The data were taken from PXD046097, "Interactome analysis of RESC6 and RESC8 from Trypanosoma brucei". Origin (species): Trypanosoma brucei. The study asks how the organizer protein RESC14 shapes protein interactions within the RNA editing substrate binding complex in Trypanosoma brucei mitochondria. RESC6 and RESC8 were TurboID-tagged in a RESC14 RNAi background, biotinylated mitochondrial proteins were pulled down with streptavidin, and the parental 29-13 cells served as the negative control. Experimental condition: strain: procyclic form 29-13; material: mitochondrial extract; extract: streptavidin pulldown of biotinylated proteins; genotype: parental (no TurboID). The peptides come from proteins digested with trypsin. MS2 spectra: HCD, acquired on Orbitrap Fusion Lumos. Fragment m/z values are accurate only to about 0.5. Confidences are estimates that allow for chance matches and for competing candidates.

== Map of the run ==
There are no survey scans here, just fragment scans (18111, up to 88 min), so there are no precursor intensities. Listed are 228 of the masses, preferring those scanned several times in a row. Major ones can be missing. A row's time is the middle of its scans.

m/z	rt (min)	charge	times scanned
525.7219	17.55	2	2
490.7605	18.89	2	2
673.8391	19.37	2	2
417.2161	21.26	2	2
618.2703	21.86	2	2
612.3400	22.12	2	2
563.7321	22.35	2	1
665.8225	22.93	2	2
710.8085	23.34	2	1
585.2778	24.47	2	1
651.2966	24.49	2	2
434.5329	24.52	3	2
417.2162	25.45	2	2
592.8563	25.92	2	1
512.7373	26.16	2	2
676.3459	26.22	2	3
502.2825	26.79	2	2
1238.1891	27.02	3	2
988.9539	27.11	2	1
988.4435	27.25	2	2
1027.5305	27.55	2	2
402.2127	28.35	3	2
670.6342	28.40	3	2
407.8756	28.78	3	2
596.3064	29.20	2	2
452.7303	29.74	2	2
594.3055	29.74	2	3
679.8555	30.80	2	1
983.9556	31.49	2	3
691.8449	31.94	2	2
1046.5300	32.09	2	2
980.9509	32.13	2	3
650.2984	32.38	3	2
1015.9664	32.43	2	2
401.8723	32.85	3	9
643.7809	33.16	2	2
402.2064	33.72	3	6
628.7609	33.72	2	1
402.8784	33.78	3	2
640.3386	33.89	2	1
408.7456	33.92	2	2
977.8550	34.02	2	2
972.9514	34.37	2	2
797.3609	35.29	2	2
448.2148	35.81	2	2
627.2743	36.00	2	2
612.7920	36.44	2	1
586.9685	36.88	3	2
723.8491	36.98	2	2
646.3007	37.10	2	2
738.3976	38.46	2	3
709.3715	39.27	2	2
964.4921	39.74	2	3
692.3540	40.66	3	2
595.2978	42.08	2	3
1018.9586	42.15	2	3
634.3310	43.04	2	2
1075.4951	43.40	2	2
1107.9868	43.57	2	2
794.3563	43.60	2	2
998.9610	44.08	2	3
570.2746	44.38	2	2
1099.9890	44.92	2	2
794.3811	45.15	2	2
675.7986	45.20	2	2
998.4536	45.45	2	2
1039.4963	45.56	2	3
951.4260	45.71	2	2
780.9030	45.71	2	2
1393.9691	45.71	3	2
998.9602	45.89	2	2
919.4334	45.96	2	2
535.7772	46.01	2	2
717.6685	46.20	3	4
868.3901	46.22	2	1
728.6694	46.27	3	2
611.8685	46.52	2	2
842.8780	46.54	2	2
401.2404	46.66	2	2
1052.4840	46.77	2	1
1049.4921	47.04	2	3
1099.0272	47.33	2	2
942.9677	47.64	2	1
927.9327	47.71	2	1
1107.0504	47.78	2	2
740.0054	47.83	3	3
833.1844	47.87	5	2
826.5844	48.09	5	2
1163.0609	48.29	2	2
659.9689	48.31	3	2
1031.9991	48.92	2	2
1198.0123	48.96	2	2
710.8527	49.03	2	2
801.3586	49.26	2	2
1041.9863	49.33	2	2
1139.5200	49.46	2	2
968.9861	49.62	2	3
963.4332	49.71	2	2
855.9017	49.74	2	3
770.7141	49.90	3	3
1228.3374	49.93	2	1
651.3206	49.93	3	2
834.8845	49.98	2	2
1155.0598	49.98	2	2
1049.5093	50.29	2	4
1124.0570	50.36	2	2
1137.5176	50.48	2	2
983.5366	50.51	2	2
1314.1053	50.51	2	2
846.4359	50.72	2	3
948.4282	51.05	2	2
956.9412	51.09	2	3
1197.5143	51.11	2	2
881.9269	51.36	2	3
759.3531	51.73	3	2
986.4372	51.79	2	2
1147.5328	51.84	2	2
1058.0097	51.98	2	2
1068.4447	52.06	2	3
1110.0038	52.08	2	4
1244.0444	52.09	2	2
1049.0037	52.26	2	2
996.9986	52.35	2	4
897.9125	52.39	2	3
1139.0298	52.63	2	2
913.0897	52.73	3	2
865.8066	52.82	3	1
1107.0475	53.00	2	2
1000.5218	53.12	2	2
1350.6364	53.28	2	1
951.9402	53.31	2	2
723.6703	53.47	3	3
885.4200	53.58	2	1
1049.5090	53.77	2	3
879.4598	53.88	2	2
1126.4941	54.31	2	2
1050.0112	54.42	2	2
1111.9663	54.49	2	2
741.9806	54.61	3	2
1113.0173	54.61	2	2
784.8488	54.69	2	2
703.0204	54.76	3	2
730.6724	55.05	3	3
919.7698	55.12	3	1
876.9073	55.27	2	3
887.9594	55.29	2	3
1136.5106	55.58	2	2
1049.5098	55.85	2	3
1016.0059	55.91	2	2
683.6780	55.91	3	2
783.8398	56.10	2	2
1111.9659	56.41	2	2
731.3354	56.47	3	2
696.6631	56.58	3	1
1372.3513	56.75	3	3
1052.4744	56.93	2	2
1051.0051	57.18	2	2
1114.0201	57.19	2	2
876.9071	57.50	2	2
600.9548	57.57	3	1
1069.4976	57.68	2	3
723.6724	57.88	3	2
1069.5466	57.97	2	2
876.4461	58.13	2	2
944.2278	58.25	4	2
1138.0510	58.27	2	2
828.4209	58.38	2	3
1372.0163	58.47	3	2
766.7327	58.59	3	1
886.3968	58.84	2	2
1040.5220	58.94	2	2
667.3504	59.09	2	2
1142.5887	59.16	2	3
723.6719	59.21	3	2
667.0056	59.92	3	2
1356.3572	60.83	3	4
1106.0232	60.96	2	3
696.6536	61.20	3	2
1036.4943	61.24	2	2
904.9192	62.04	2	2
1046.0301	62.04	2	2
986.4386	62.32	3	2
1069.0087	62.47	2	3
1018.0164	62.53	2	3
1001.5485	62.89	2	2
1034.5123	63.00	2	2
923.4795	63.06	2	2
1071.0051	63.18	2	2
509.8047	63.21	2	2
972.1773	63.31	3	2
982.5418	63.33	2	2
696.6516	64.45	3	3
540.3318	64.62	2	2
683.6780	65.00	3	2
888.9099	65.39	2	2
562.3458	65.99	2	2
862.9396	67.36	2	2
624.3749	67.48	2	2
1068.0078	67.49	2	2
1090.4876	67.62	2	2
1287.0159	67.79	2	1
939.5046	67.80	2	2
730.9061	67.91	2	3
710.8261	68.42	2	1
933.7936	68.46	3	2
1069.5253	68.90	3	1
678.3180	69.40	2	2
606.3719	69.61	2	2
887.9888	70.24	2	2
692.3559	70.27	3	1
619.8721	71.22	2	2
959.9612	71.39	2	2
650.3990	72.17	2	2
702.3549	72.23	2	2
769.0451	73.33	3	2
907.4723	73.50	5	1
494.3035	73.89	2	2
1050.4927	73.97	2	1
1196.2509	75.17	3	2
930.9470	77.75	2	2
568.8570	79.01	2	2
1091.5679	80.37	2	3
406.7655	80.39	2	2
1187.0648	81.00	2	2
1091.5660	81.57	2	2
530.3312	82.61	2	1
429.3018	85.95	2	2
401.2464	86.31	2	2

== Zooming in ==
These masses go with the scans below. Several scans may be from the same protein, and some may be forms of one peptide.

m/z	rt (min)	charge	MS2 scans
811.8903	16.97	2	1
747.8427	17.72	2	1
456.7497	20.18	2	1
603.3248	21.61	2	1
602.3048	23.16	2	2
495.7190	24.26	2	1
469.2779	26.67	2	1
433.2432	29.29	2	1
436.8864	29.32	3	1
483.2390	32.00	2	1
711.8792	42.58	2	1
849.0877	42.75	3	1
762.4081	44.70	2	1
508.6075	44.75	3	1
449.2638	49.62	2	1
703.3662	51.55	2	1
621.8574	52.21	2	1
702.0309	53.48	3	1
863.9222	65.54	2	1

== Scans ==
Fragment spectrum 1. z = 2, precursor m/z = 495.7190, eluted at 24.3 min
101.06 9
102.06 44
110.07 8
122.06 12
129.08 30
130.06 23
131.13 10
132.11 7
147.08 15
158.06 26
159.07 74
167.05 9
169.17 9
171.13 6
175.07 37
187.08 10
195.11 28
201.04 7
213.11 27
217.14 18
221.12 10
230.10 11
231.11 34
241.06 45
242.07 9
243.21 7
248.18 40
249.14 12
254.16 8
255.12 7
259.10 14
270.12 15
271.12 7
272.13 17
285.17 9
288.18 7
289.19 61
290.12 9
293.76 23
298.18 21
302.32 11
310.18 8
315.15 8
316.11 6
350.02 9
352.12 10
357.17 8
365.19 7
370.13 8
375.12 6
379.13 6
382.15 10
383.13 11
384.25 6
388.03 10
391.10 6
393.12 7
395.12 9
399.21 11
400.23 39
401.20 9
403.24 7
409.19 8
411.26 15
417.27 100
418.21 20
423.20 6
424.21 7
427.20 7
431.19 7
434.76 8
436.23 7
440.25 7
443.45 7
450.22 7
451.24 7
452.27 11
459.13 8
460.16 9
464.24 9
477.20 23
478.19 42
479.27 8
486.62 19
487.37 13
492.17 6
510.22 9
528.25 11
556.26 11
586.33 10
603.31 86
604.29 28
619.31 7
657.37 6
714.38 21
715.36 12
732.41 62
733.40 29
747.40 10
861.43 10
Annotated peaks: 417.27 [y3]; 603.31 [y4]; 159.07 [W immonium]; 732.41 [y5]; 289.19 [y2]; 241.06 [b2-H2O]; 102.06 [a1]; 400.23 [y3-NH3]; 175.07 [y1]; 231.11 [a2]; 733.40 [y5 isotope]; 604.29 [y4 isotope]; 714.38 [y5-H2O]; 418.21 [y3 isotope]; 272.13 [y2-NH3]; 259.10 [b2]; 556.26 [b4-H2O]; 302.32 [y4++]; 399.21 [y3-H2O]; 388.03 [b3]; 861.43 [y6]; 586.33 [y4-NH3]; 401.20 [y3-NH3 isotope]; 370.13 [b3-H2O]; 431.19 [y6++]
Best match: EEEWQNR
How sure: 99%
Source protein: Paraflagellar rod protein (Tb03.5L5.480, Q580U4)

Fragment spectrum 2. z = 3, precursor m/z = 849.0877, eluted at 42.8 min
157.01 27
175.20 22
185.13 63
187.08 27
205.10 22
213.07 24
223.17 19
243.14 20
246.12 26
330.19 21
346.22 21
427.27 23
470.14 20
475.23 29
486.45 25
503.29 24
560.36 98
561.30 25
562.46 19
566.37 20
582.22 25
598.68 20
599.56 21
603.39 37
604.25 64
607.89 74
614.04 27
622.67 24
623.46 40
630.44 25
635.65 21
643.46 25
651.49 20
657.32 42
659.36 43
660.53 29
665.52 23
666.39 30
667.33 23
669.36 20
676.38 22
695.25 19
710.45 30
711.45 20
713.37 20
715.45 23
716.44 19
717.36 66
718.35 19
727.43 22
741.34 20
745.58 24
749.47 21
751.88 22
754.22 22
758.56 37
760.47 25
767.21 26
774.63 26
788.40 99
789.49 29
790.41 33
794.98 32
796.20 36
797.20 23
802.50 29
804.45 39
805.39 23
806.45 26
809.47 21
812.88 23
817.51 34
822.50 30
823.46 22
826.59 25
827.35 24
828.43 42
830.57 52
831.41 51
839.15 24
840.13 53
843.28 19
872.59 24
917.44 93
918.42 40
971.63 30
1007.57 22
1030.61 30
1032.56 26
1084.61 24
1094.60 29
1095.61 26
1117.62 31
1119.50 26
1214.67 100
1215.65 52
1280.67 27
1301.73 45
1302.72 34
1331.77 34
Annotated peaks: 1214.67 [y11]; 788.40 [y7]; 917.44 [y8]; 607.89 [y11++]; 717.36 [y6]; 604.25 [y5]; 185.13 [a2]; 1215.65 [y11 isotope]; 1301.73 [y12]; 918.42 [y8 isotope]; 758.56 [b13++]; 1302.72 [y12 isotope]; 1331.77 [b11]; 1117.62 [y10]; 971.63 [b17++]; 666.39 [b11++]; 1030.61 [y9]; 710.45 [b6-NH3]; 475.23 [y4]; 789.49 [y7 isotope]; 486.45 [b8++]; 1084.61 [b9]; 175.20 [y1]; 727.43 [b6]; 346.22 [y3]; 749.47 [b13-H2O++]; 651.49 [y12++]; 843.28 [p-H2O+++]; 718.35 [y6 isotope]
Best match: IVKKEEEDIC[Carbamidomethyl]SPSLEALEENGR
How sure: 99%
Source protein: Paraflagellar rod protein (Tb03.5L5.480, Q580U4)

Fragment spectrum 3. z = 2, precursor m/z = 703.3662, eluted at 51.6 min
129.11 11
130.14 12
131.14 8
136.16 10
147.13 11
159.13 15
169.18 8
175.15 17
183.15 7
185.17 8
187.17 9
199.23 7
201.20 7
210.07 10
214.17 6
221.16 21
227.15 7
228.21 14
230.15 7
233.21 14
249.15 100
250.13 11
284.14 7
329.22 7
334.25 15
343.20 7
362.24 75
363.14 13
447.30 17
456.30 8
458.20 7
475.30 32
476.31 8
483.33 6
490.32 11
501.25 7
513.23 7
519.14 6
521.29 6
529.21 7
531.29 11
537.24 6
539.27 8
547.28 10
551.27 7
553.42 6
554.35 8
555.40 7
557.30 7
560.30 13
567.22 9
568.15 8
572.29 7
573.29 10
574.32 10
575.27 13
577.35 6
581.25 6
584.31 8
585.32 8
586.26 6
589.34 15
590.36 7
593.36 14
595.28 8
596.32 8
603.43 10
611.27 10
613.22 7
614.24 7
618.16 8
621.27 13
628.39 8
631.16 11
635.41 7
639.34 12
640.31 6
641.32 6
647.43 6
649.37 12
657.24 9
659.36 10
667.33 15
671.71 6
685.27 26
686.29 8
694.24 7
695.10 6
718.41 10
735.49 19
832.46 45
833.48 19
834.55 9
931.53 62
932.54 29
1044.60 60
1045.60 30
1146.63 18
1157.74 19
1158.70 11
Annotated peaks: 249.15 [b2]; 362.24 [b3]; 931.53 [y7]; 1044.60 [y8]; 832.46 [y6]; 475.30 [b4]; 1045.60 [y8 isotope]; 932.54 [y7 isotope]; 221.16 [a2]; 1157.74 [y9]; 833.48 [y6 isotope]; 175.15 [y1]; 447.30 [a4]; 589.34 [y4]; 159.13 [W immonium]; 334.25 [a3]; 363.14 [b3 isotope]; 490.32 [y3]; 1158.70 [y9 isotope]; 718.41 [y5]; 476.31 [b4 isotope]; 458.20 [b4-NH3]; 572.29 [y4-NH3]; 557.30 [b5-NH3]; 590.36 [y4 isotope]
Best match: [Gln->pyro-Glu]-QHIIVNEVWER
How sure: 99%
Source protein: Paraflagellar rod protein (Tb03.5L5.480, Q580U4)

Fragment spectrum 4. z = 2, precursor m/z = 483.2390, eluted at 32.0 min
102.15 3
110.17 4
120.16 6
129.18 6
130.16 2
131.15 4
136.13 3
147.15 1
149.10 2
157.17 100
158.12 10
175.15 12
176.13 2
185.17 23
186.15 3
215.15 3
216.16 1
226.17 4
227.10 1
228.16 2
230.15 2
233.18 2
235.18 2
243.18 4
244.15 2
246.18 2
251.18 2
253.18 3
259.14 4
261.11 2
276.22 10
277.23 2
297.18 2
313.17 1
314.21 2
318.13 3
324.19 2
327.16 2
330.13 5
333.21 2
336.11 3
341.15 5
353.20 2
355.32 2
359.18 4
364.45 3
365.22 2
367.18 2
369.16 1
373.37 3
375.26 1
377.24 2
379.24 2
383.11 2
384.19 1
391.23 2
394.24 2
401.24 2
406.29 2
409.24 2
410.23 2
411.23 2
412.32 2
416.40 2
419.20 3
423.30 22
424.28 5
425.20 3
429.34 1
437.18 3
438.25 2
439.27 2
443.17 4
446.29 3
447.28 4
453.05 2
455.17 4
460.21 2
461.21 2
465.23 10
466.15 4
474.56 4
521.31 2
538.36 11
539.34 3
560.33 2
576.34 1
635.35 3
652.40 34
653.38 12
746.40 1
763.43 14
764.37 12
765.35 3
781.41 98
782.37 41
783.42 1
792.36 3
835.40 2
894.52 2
Annotated peaks: 157.17 [a2 or y1-H2O]; 781.41 [y6]; 782.37 [y6 isotope]; 652.40 [y5]; 185.17 [b2]; 423.30 [y3]; 763.43 [y6-H2O or a7]; 175.15 [y1]; 653.38 [y5 isotope]; 538.36 [y4]; 276.22 [y2]; 120.16 [F immonium]; 424.28 [y3 isotope]; 539.34 [y4 isotope]; 635.35 [y5-NH3]; 406.29 [y3-NH3]; 894.52 [y7]; 391.23 [y6++]
Best match: AIENDFTR
How sure: 98%
Source protein: Paraflagellar rod protein (Tb03.5L5.480, Q580U4)

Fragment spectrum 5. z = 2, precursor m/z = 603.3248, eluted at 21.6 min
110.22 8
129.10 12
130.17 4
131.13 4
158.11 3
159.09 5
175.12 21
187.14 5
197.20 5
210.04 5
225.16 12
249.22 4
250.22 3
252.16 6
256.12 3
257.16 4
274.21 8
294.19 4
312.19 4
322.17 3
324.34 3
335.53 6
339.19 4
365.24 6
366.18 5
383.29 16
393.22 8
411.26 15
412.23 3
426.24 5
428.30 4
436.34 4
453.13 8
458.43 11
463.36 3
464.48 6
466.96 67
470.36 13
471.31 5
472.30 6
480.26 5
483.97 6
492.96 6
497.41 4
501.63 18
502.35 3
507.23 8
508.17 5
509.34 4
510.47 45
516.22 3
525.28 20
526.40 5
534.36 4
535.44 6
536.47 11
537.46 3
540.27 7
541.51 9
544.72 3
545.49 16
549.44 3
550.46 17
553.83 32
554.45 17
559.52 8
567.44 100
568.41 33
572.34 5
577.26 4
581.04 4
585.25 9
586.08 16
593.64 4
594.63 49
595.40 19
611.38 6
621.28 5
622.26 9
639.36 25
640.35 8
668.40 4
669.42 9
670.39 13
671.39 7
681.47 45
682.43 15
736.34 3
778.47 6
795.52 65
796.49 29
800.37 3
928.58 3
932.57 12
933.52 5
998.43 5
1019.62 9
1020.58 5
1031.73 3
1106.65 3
Annotated peaks: 567.44 [y5]; 466.96 [y8++ or b9++]; 795.52 [y7]; 594.63 [p-H2O++]; 510.47 [y9++]; 681.47 [y6]; 568.41 [y5 isotope]; 553.83 [y10++]; 796.49 [y7 isotope]; 639.36 [b6]; 175.12 [y1]; 525.28 [b5]; 550.46 [y5-NH3]; 383.29 [a4]; 411.26 [b4]; 682.43 [y6 isotope]; 470.36 [y4]; 932.57 [y8]; 622.26 [b6-NH3]; 1019.62 [y9]; 393.22 [b4-H2O]; 110.22 [H immonium]; 640.35 [b6 isotope]; 778.47 [y7-NH3]; 611.38 [a6]; 933.52 [y8 isotope]; 159.09 [a2]; 187.14 [b2]; 526.40 [b5 isotope]; 1020.58 [y9 isotope]; 621.28 [b6-H2O]; 471.31 [y4 isotope]; 736.34 [b7]; 158.11 [y1-NH3]; 412.23 [b4 isotope]; 549.44 [y5-H2O]; 1106.65 [y10]; 1031.73 [b10]
Best match: VSSHNNPPVVR
How sure: 99%
Source protein: Paraflagellar rod protein (Tb03.5L5.480, Q580U4)

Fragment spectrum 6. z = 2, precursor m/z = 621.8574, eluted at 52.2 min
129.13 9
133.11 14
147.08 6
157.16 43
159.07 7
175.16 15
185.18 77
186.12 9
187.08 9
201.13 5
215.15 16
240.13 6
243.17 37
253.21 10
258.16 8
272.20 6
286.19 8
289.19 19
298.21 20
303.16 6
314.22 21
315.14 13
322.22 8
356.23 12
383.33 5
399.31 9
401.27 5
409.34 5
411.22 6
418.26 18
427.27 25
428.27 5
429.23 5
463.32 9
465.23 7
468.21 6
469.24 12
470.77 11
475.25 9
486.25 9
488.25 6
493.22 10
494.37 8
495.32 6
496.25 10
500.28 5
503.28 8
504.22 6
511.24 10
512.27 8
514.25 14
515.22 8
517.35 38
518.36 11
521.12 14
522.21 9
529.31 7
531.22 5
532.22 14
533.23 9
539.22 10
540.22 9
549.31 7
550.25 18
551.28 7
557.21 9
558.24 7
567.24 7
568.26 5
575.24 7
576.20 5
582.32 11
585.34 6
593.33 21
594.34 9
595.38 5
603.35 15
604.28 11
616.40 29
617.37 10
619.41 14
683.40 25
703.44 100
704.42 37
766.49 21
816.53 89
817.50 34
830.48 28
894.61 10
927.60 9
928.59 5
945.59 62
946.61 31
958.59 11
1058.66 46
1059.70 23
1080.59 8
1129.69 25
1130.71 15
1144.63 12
Annotated peaks: 703.44 [y6]; 816.53 [y7]; 185.18 [b2]; 945.59 [y8]; 1058.66 [y9]; 157.16 [a2]; 517.35 [y4]; 704.42 [y6 isotope]; 817.50 [y7 isotope]; 946.61 [y8 isotope]; 616.40 [y5]; 427.27 [b4]; 1129.69 [y10]; 1059.70 [y9 isotope]; 298.21 [b3]; 289.19 [y2]; 418.26 [y3]; 175.16 [y1]; 1130.71 [y10 isotope]; 518.36 [y4 isotope]; 617.37 [y5 isotope]; 399.31 [a4]; 272.20 [y2-NH3]; 409.34 [b4-H2O]; 428.27 [b4 isotope]; 500.28 [y4-NH3]; 401.27 [y3-NH3]
Best match: IALELSVVENR
How sure: 99%
Source protein: Paraflagellar rod protein (Tb03.5L5.480, Q580U4)

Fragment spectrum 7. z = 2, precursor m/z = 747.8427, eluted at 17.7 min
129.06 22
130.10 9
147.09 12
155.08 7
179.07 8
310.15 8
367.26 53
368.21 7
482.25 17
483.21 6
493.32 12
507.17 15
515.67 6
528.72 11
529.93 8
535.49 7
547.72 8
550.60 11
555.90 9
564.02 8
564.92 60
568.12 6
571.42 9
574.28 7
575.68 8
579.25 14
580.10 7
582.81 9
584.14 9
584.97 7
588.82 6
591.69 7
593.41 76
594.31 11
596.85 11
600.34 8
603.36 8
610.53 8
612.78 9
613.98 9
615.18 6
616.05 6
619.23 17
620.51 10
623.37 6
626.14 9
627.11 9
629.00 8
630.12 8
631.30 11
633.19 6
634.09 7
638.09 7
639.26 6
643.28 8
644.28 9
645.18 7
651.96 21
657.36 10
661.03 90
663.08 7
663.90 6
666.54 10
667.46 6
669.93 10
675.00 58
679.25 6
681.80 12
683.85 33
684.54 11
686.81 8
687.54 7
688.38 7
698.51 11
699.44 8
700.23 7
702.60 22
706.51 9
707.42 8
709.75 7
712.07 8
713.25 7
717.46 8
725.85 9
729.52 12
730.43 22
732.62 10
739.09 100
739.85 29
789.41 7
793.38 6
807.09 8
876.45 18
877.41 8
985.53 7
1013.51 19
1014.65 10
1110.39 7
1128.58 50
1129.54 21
Annotated peaks: 739.09 [p-H2O++]; 661.03 [y12-H2O++]; 593.41 [b11++]; 564.92 [b10++]; 675.00 [b12++]; 367.26 [y3]; 1128.58 [b10]; 129.06 [a1 or y1-H2O]; 1129.54 [b10 isotope]; 1013.51 [b9]; 876.45 [b8]; 482.25 [y4]; 619.23 [y5]; 147.09 [y1]; 631.30 [b5]; 669.93 [y12++]; 1014.65 [b9 isotope]; 620.51 [y11++]; 706.51 [y6]; 603.36 [a5]; 877.41 [b8 isotope]; 310.15 [y2]; 789.41 [b7]; 368.21 [y3 isotope]; 985.53 [a9]; 793.38 [y7]; 483.21 [y4 isotope]
Best match: RVC[Carbamidomethyl]NTASSHDGYK
How sure: 99%
Source protein: Paraflagellar rod protein (Tb03.5L5.480, Q580U4)

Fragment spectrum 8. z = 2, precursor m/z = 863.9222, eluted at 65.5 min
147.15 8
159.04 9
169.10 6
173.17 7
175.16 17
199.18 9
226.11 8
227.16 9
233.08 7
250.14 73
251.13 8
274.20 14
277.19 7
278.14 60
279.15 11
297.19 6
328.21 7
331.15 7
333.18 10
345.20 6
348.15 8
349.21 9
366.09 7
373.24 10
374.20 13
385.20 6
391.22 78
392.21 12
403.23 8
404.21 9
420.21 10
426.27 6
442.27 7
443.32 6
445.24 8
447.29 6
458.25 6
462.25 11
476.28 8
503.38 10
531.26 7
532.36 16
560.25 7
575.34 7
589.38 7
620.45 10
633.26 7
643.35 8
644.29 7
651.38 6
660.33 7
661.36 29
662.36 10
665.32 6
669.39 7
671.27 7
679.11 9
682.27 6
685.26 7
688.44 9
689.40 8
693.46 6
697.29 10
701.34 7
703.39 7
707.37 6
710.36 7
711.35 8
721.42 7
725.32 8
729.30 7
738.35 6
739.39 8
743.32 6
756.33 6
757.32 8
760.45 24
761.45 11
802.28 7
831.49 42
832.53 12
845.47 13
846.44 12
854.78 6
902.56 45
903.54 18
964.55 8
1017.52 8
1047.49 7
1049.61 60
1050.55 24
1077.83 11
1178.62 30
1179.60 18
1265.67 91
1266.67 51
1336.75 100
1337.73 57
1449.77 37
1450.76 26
Annotated peaks: 1336.75 [y12]; 1265.67 [y11]; 391.22 [b3]; 250.14 [a2]; 278.14 [b2]; 1049.61 [y9]; 1337.73 [y12 isotope]; 1266.67 [y11 isotope]; 902.56 [y8]; 831.49 [y7]; 1449.77 [y13]; 1178.62 [y10]; 661.36 [y5 or b6-NH3]; 1450.76 [y13 isotope]; 1050.55 [y9 isotope]; 760.45 [y6]; 903.54 [y8 isotope]; 1179.60 [y10 isotope]; 175.16 [y1]; 532.36 [y4]; 274.20 [y2]; 374.20 [b3-NH3]; 392.21 [b3 isotope]; 832.53 [y7 isotope]; 462.25 [b4]; 761.45 [y6 isotope]; 373.24 [b3-H2O]; 403.23 [y3]; 445.24 [b4-NH3]; 643.35 [y5-H2O]; 531.26 [b5-H2O]; 660.33 [b6-H2O]; 743.32 [y6-NH3]; 385.20 [y3-H2O]
Best match: NYLASEFAAVEEEVR
How sure: 99%
Source protein: Paraflagellar rod protein (Tb03.5L5.480, Q580U4)

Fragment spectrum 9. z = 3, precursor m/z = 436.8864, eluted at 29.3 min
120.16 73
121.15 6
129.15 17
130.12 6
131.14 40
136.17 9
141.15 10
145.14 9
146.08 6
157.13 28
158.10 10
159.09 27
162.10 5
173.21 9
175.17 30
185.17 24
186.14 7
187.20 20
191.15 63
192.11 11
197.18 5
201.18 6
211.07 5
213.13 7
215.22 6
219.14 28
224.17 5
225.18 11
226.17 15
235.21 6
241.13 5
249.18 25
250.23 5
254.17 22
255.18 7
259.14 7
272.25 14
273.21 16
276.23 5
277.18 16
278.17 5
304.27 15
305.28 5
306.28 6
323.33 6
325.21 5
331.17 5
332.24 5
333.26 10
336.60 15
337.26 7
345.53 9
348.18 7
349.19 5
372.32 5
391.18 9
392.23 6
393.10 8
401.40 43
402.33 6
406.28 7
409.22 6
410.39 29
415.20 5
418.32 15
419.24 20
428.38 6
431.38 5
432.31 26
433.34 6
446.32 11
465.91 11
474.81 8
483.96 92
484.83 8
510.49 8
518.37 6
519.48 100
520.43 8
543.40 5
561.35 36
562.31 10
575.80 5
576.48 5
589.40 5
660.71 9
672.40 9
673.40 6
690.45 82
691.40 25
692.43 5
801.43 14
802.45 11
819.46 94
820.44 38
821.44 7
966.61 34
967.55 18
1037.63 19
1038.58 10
Annotated peaks: 519.48 [y8++]; 819.46 [y6]; 483.96 [y7++]; 690.45 [y5]; 120.16 [F immonium]; 401.40 [y6-H2O++]; 131.14 [a2]; 820.44 [y6 isotope]; 561.35 [y4]; 966.61 [y7]; 175.17 [y1]; 410.39 [y6++]; 157.13 [y1-H2O]; 159.09 [b2]; 432.31 [y3]; 691.40 [y5 isotope]; 254.17 [b3-H2O]; 1037.63 [y8]; 967.55 [y7 isotope]; 304.27 [y2]; 801.43 [y6-H2O]; 272.25 [b3]; 1038.58 [y8 isotope]; 562.31 [y4 isotope]; 141.15 [b2-H2O]; 672.40 [y5-H2O]; 510.49 [y8-H2O++]; 433.34 [y3 isotope]; 575.80 [y9++]; 543.40 [y4-H2O]; 325.21 [b4-H2O]
Best match: GTIAFEEEKER
How sure: 99%
Source protein: Paraflagellar rod protein (Tb03.5L5.480, Q580U4)

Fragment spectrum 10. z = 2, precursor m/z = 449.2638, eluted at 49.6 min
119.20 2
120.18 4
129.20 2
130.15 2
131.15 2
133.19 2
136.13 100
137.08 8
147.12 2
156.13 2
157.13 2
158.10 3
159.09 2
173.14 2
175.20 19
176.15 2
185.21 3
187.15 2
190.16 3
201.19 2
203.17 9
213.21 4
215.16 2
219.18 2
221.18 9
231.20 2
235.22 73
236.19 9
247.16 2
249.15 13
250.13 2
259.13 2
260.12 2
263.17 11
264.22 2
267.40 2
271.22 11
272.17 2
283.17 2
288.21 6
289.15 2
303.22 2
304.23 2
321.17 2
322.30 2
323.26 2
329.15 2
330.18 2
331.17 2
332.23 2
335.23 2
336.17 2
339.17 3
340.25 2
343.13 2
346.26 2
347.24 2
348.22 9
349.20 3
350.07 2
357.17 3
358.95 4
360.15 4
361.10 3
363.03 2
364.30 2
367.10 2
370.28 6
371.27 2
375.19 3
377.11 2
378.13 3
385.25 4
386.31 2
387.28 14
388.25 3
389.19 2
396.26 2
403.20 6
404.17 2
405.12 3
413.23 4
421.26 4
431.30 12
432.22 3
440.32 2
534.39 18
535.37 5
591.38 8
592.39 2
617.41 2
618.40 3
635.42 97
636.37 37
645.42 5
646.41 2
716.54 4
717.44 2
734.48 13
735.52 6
Annotated peaks: 635.42 [y5]; 235.22 [a2]; 636.37 [y5 isotope]; 175.20 [y1]; 534.39 [y4]; 387.28 [y3]; 734.48 [y6]; 263.17 [b2]; 271.22 [y2-NH3]; 288.21 [y2]; 735.52 [y6 isotope]; 370.28 [y3-NH3]; 535.37 [y4 isotope]; 120.18 [F immonium]; 716.54 [y6-H2O]; 158.10 [y1-NH3]; 618.40 [y5-NH3]; 388.25 [y3 isotope]; 346.26 [b3-H2O]; 364.30 [b3]; 617.41 [y5-H2O]; 371.27 [y3-NH3 isotope]
Best match: YVTFVLR
How sure: 99%
Source protein: Paraflagellar rod protein (Tb03.5L5.480, Q580U4)

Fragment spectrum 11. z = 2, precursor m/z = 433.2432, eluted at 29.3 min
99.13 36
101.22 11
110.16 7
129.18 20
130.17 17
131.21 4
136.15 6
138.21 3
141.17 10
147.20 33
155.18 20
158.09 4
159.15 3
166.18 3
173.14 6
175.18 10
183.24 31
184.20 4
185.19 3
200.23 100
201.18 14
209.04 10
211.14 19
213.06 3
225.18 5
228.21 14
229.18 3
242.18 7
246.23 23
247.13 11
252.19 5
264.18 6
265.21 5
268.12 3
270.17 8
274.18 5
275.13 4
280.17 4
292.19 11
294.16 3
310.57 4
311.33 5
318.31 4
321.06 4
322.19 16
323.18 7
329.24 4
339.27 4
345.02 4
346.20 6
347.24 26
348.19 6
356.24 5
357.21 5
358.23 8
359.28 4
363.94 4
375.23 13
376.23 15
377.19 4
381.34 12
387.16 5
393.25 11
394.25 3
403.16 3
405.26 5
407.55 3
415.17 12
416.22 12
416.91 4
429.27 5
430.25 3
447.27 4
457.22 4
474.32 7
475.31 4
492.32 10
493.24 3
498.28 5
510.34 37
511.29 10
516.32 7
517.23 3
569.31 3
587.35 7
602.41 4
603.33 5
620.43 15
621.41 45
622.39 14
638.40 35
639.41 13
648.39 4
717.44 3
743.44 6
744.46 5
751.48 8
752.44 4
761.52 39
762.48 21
Annotated peaks: 200.23 [a2]; 621.41 [y5-NH3]; 510.34 [y4]; 638.40 [y5]; 147.20 [y1]; 347.24 [y3]; 246.23 [y2]; 129.18 [y1-H2O]; 211.14 [b2-NH3]; 376.23 [y6++]; 620.43 [b5 or y5-H2O]; 228.21 [b2]; 622.39 [y5-NH3 isotope]; 639.41 [y5 isotope]; 492.32 [y4-H2O]; 511.29 [y4 isotope]; 751.48 [y6]; 136.15 [Y immonium]; 356.24 [b3]; 603.33 [b5-NH3]; 339.27 [b3-NH3]; 752.44 [y6 isotope]; 602.41 [b5-H2O]; 329.24 [y3-H2O]
Best match: NLQYTVK
How sure: 99%
Source protein: Paraflagellar rod protein (Tb03.5L5.480, Q580U4)

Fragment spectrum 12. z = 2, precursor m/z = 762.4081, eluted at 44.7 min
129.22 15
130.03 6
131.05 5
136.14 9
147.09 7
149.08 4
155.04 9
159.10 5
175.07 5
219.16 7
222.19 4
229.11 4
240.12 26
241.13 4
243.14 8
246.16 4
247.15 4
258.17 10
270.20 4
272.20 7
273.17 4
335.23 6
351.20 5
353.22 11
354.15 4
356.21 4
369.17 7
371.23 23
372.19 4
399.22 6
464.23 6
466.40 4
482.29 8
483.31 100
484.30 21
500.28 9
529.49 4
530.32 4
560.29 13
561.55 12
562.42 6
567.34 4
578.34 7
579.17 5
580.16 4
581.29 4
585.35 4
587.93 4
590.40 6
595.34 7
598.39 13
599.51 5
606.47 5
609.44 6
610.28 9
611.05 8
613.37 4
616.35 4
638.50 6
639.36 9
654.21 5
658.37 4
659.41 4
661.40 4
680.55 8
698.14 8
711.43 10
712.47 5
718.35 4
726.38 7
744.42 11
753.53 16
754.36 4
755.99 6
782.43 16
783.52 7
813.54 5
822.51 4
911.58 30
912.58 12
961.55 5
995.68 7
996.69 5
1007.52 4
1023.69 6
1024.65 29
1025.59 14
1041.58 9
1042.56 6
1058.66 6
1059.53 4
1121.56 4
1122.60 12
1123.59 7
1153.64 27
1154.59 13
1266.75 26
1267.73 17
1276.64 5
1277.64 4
Annotated peaks: 483.31 [y4]; 911.58 [y8]; 1024.65 [y9]; 1153.64 [y10]; 240.12 [b2-H2O]; 1266.75 [y11]; 371.23 [b3]; 484.30 [y4 isotope]; 1267.73 [y11 isotope]; 782.43 [y7]; 753.53 [p-H2O++]; 1025.59 [y9 isotope]; 1154.59 [y10 isotope]; 598.39 [y5]; 912.58 [y8 isotope]; 353.22 [b3-H2O]; 258.17 [b2]; 711.43 [y6]; 500.28 [b4]; 1041.58 [b9]; 482.29 [b4-H2O]; 698.14 [y12++]; 272.20 [y2]; 783.52 [y7 isotope]; 595.34 [b5-H2O]; 1042.56 [b9 isotope]; 175.07 [y1]; 599.51 [y5 isotope]; 813.54 [b7]; 712.47 [y6 isotope]; 613.37 [b5]; 356.21 [y6++]; 1007.52 [y9-NH3]; 1121.56 [b10-NH3]; 372.19 [b3 isotope]; 585.35 [a5]
Best match: EKLEIEALDPNPR
How sure: 99%
Source protein: Paraflagellar rod protein (Tb03.5L5.480, Q580U4)

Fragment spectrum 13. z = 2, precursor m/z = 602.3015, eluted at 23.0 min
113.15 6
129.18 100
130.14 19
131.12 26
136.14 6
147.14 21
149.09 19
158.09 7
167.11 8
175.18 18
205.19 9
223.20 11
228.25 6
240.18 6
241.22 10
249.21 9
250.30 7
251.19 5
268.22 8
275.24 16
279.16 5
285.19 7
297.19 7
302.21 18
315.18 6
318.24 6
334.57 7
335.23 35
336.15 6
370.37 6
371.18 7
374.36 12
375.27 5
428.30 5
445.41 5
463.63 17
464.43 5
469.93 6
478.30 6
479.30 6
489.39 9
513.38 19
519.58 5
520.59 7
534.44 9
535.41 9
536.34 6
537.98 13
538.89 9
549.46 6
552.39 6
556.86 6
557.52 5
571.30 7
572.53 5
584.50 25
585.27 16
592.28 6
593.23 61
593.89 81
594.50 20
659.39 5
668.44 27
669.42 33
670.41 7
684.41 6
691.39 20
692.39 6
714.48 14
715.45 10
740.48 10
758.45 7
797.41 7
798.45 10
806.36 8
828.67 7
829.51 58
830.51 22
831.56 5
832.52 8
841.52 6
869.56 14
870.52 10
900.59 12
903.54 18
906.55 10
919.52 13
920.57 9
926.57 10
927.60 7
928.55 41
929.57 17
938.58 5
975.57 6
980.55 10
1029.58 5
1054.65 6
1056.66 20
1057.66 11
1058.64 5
Annotated peaks: 593.23 [p-H2O++]; 335.23 [y2]; 691.39 [y5]; 513.38 [b4]; 175.18 [y1]; 869.56 [b7]; 919.52 [y7]; 740.48 [b6]; 870.52 [b7 isotope]; 920.57 [y7 isotope]; 806.36 [y6]; 268.22 [b2-NH3]; 285.19 [b2]; 158.09 [y1-NH3]; 692.39 [y5 isotope]; 592.28 [y4]; 318.24 [y2-NH3]; 841.52 [a7]; 370.37 [a3]; 1029.58 [b8]
Best match: QRIDVQEC[Carbamidomethyl]R
How sure: 99%
Source protein: Paraflagellar rod protein (Tb03.5L5.480, Q580U4)

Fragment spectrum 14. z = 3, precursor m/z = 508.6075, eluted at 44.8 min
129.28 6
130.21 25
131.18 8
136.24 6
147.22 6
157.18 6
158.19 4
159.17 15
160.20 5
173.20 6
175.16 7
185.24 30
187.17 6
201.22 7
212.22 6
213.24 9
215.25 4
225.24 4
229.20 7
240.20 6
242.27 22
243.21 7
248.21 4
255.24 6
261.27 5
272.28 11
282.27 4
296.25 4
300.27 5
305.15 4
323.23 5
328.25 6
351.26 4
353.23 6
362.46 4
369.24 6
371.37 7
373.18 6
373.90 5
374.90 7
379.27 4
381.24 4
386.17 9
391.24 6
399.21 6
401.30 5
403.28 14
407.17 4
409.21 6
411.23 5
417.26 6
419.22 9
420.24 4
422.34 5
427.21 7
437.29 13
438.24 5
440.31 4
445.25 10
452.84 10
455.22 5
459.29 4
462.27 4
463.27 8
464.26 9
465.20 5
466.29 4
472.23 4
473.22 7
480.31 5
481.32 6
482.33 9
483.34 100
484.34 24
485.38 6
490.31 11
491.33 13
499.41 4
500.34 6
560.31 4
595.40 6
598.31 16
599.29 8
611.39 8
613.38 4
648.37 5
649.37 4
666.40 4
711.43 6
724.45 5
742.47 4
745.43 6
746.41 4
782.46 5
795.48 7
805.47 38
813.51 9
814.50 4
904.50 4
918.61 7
Same neutral mass as scan 12, at another charge and at about the same time. The peaks in common include that scan's b5, b7, y1, y2, y4, y5, y6 and y7.
Annotated peaks: 483.34 [y4]; 484.34 [y4 isotope]; 242.27 [y4++]; 598.31 [y5]; 272.28 [y2]; 464.26 [b8++]; 386.17 [y3]; 482.33 [b4-H2O]; 813.51 [b7]; 599.29 [y5 isotope]; 175.16 [y1]; 371.37 [b3]; 500.34 [b4]; 595.40 [b5-H2O]; 240.20 [b2-H2O]; 711.43 [y6]; 782.46 [y7]; 742.47 [b6]; 613.38 [b5]; 814.50 [b7 isotope]
Best match: EKLEIEALDPNPR
How sure: 99%
Source protein: Paraflagellar rod protein (Tb03.5L5.480, Q580U4)

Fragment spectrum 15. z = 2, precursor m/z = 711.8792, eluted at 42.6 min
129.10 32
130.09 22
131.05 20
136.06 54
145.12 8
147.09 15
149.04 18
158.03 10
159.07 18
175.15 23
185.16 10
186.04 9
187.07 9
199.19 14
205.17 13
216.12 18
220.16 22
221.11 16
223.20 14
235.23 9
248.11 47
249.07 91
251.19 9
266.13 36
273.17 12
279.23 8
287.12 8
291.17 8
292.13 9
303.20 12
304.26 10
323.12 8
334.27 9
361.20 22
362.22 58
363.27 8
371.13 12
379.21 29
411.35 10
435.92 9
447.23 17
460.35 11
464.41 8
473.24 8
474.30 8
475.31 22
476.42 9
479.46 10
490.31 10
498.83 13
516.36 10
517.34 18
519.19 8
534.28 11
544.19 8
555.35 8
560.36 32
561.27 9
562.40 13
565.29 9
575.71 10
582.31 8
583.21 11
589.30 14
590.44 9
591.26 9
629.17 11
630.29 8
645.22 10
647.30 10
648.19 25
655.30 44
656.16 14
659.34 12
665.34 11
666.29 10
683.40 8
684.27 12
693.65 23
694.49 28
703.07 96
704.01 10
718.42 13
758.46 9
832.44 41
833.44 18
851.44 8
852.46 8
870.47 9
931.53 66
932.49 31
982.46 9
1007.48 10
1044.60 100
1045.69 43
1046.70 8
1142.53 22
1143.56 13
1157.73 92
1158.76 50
Compared with scan 3, the neutral mass is about 17.03 Da heavier. Recurring here: that scan's y1, y3, y4, y5, y6, y7, y8 and y9. Shifted by that mass: scan 3's b2 to 266.13, b3 to 379.21.
Annotated peaks: 1044.60 [y8]; 703.07 [p-H2O++]; 1157.73 [y9]; 249.07 [b2-NH3]; 931.53 [y7]; 362.22 [b3-NH3]; 1158.76 [y9 isotope]; 248.11 [b2-H2O]; 1045.69 [y8 isotope]; 832.44 [y6]; 266.13 [b2]; 560.36 [b9++]; 932.49 [y7 isotope]; 379.21 [b3]; 175.15 [y1]; 361.20 [b3-H2O]; 475.31 [b4-NH3]; 159.07 [W immonium]; 833.44 [y6 isotope]; 589.30 [y4]; 718.42 [y5]; 490.31 [y3]; 476.42 [b4-NH3 isotope]; 474.30 [b4-H2O]; 464.41 [a4]; 287.12 [y2-NH3]; 363.27 [b3-NH3 isotope]; 473.24 [y3-NH3]
Best match: QHIIVNEVWER
How sure: 99%
Source protein: Paraflagellar rod protein (Tb03.5L5.480, Q580U4)

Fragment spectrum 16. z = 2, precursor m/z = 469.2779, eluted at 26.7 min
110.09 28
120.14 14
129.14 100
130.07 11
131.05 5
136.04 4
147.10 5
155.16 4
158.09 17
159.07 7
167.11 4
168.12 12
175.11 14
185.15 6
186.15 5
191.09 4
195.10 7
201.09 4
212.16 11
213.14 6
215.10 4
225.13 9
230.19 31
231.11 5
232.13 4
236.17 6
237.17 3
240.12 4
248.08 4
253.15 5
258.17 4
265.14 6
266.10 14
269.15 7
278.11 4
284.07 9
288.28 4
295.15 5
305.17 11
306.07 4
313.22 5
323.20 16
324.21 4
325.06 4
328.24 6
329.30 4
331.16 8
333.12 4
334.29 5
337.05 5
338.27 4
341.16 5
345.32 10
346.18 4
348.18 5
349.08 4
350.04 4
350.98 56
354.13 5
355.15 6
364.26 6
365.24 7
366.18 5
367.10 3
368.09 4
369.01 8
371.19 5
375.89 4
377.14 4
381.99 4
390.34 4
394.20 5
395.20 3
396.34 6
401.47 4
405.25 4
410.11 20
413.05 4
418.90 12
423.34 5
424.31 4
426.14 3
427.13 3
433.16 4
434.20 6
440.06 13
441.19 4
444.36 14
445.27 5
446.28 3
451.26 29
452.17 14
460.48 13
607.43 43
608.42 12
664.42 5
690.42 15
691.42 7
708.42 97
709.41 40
Annotated peaks: 708.42 [y6]; 607.43 [y5]; 709.41 [y6 isotope]; 230.19 [b2]; 158.09 [y1-NH3]; 690.42 [y6-H2O]; 444.36 [y4]; 175.11 [y1]; 460.48 [p-H2O++]; 608.42 [y5 isotope]; 418.90 [y7++]; 212.16 [b2-H2O]; 345.32 [y3]; 331.16 [b3]; 328.24 [y3-NH3]; 445.27 [y4 isotope]; 313.22 [b3-H2O]; 136.04 [Y immonium]; 215.10 [y2-NH3]
Best match: TKTYVLGR
How sure: 99%
Source protein: Paraflagellar rod protein (Tb03.5L5.480, Q580U4)

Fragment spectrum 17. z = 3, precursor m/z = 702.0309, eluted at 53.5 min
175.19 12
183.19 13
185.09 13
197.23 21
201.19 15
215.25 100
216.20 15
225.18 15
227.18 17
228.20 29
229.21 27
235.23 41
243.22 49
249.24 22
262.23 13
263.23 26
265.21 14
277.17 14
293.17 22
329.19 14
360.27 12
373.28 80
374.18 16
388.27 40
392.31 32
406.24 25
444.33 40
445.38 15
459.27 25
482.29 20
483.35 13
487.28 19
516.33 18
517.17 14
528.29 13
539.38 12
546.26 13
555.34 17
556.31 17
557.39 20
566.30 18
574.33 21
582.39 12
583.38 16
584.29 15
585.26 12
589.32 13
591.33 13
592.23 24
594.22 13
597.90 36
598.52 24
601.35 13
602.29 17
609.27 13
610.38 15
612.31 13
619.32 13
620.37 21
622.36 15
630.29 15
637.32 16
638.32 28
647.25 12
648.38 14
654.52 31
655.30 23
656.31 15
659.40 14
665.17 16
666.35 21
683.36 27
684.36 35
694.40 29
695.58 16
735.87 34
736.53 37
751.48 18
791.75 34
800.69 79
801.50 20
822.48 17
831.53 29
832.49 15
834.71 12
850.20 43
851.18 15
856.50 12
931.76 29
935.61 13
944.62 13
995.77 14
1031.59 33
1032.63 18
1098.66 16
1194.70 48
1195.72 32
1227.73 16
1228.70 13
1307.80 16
Annotated peaks: 215.25 [a2]; 373.28 [y3]; 800.69 [y13++]; 243.22 [b2]; 1194.70 [y10]; 850.20 [y14++]; 388.27 [b3-H2O]; 444.33 [y4]; 597.90 [y10++]; 735.87 [y12++]; 1031.59 [y9]; 1195.72 [y10 isotope]; 654.52 [y11++]; 931.76 [y15++]; 831.53 [y7]; 694.40 [y6]; 406.24 [b3]; 557.39 [y5]; 487.28 [b4-H2O]; 516.33 [y9++]; 1032.63 [y9 isotope]; 1307.80 [y11]; 374.18 [y3 isotope]; 695.58 [y6 isotope]; 637.32 [b10++]; 832.49 [y7 isotope]; 225.18 [b2-H2O]; 445.38 [y4 isotope]; 944.62 [y8]; 539.38 [y5-H2O]
Best match: ELYVEYIYSLHHIAPEK
How sure: 99%
Source protein: Paraflagellar rod protein (Tb03.5L5.480, Q580U4)

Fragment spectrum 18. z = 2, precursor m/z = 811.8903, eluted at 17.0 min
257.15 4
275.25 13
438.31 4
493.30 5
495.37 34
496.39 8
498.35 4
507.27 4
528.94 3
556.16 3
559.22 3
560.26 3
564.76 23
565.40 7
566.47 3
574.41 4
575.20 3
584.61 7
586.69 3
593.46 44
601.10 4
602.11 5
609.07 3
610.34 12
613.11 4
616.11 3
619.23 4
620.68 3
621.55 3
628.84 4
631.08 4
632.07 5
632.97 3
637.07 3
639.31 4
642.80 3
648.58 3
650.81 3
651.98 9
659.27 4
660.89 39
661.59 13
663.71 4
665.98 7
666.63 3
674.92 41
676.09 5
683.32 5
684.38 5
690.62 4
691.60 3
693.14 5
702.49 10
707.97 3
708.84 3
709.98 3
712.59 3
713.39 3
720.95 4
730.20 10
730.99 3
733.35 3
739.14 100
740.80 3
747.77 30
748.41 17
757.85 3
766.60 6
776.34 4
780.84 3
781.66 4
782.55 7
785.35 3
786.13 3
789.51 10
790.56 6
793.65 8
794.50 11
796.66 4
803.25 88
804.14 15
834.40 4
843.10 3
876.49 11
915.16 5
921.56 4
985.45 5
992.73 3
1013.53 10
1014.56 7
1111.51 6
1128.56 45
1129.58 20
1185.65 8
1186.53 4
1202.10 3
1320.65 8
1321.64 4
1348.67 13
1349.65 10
Against scan 7, this peptide measures about 128.10 Da heavier. Recurring here: scan 7's b7, b8, b9, b10, b10++, b11++ and b12++. Shifted by that mass: scan 7's y1 to 275.25 (y2 here), y2 to 438.31 (y3 here), y3 to 495.37 (y4 here), y4 to 610.34 (y5 here), y6 to 834.40 (y7 here).
Annotated peaks: 739.14 [b13++]; 803.25 [p-H2O++]; 1128.56 [b10]; 593.46 [b11++]; 674.92 [b12++]; 495.37 [y4]; 564.76 [b10++]; 1129.58 [b10 isotope]; 1348.67 [b12]; 275.25 [y2]; 610.34 [y5]; 876.49 [b8]; 1013.53 [b9]; 702.49 [b6]; 789.51 [b7]; 1320.65 [a12]; 1185.65 [b11]; 496.39 [y4 isotope]; 1014.56 [b9 isotope]; 1111.51 [b10-NH3]; 790.56 [b7 isotope]; 921.56 [y8]; 1186.53 [b11 isotope]; 438.31 [y3]; 834.40 [y7]
Best match: RVC[Carbamidomethyl]NTASSHDGYKK
How sure: 99%
Source protein: Paraflagellar rod protein (Tb03.5L5.480, Q580U4)

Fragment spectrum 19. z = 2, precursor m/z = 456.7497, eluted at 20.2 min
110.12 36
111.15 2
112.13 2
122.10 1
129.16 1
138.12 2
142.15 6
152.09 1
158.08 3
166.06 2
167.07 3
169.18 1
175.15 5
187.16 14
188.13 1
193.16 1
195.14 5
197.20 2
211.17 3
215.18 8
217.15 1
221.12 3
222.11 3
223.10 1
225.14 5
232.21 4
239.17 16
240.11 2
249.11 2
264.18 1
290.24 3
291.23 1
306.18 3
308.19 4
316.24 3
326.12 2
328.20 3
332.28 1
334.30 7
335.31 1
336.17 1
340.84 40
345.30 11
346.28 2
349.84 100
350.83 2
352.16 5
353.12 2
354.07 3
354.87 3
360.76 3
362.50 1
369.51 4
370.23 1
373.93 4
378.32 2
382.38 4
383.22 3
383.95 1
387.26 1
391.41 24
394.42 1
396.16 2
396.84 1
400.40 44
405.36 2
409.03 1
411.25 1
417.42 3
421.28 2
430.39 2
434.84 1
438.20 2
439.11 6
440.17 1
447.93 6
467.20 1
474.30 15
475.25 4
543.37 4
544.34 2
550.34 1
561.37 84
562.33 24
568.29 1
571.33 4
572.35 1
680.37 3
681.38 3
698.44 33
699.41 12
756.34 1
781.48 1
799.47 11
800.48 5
Annotated peaks: 349.84 [y6++]; 561.37 [y5]; 400.40 [y7++]; 340.84 [y6-H2O++]; 110.12 [H immonium]; 698.44 [y6]; 391.41 [y7-H2O++]; 562.33 [y5 isotope]; 474.30 [y4]; 187.16 [a2]; 699.41 [y6 isotope]; 345.30 [y3]; 799.47 [y7]; 334.30 [b3-H2O]; 800.48 [y7 isotope]; 175.15 [y1]; 352.16 [b3]; 543.37 [y5-H2O]; 232.21 [y2]; 475.25 [y4 isotope]; 158.08 [y1-NH3]; 328.20 [y3-NH3]; 680.37 [y6-H2O]; 353.12 [b3 isotope]
Best match: ITHSEIGR
How sure: 99%
Source protein: Paraflagellar rod protein (Tb03.5L5.480, Q580U4)

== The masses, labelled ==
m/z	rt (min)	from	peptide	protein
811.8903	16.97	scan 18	RVC[Carbamidomethyl]NTASSHDGYKK	Tb03.5L5.480
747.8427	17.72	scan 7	RVC[Carbamidomethyl]NTASSHDGYK	Tb03.5L5.480
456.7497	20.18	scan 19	ITHSEIGR	Tb03.5L5.480
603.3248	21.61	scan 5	VSSHNNPPVVR	Tb03.5L5.480
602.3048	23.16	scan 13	QRIDVQEC[Carbamidomethyl]R	Tb03.5L5.480
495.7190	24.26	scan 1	EEEWQNR	Tb03.5L5.480
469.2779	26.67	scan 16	TKTYVLGR	Tb03.5L5.480
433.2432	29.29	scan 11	NLQYTVK	Tb03.5L5.480
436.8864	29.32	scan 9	GTIAFEEEKER	Tb03.5L5.480
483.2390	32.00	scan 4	AIENDFTR	Tb03.5L5.480
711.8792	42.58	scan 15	QHIIVNEVWER	Tb03.5L5.480
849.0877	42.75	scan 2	IVKKEEEDIC[Carbamidomethyl]SPSLEALEENGR	Tb03.5L5.480
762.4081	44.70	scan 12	EKLEIEALDPNPR	Tb03.5L5.480
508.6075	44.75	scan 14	EKLEIEALDPNPR	Tb03.5L5.480
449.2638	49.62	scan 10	YVTFVLR	Tb03.5L5.480
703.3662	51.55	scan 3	[Gln->pyro-Glu]-QHIIVNEVWER	Tb03.5L5.480
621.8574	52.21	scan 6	IALELSVVENR	Tb03.5L5.480
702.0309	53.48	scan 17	ELYVEYIYSLHHIAPEK	Tb03.5L5.480
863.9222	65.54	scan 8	NYLASEFAAVEEEVR	Tb03.5L5.480

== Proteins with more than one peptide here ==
- Scans 1, 2, 3, 4, 5, 6, 7, 8, 9, 10, 11, 12, 13, 14, 15, 16, 17, 18 and 19: 17 peptides of Paraflagellar rod protein (Tb03.5L5.480, Q580U4). These scans cover residues 31-44, 87-93, 97-129, 140-146, 161-171, 277-287, 512-519, 542-556, 643-650, 727-739, 873-881, 899-909, 965-972, 1070-1076 and 1170-1186 of its 2128 residues.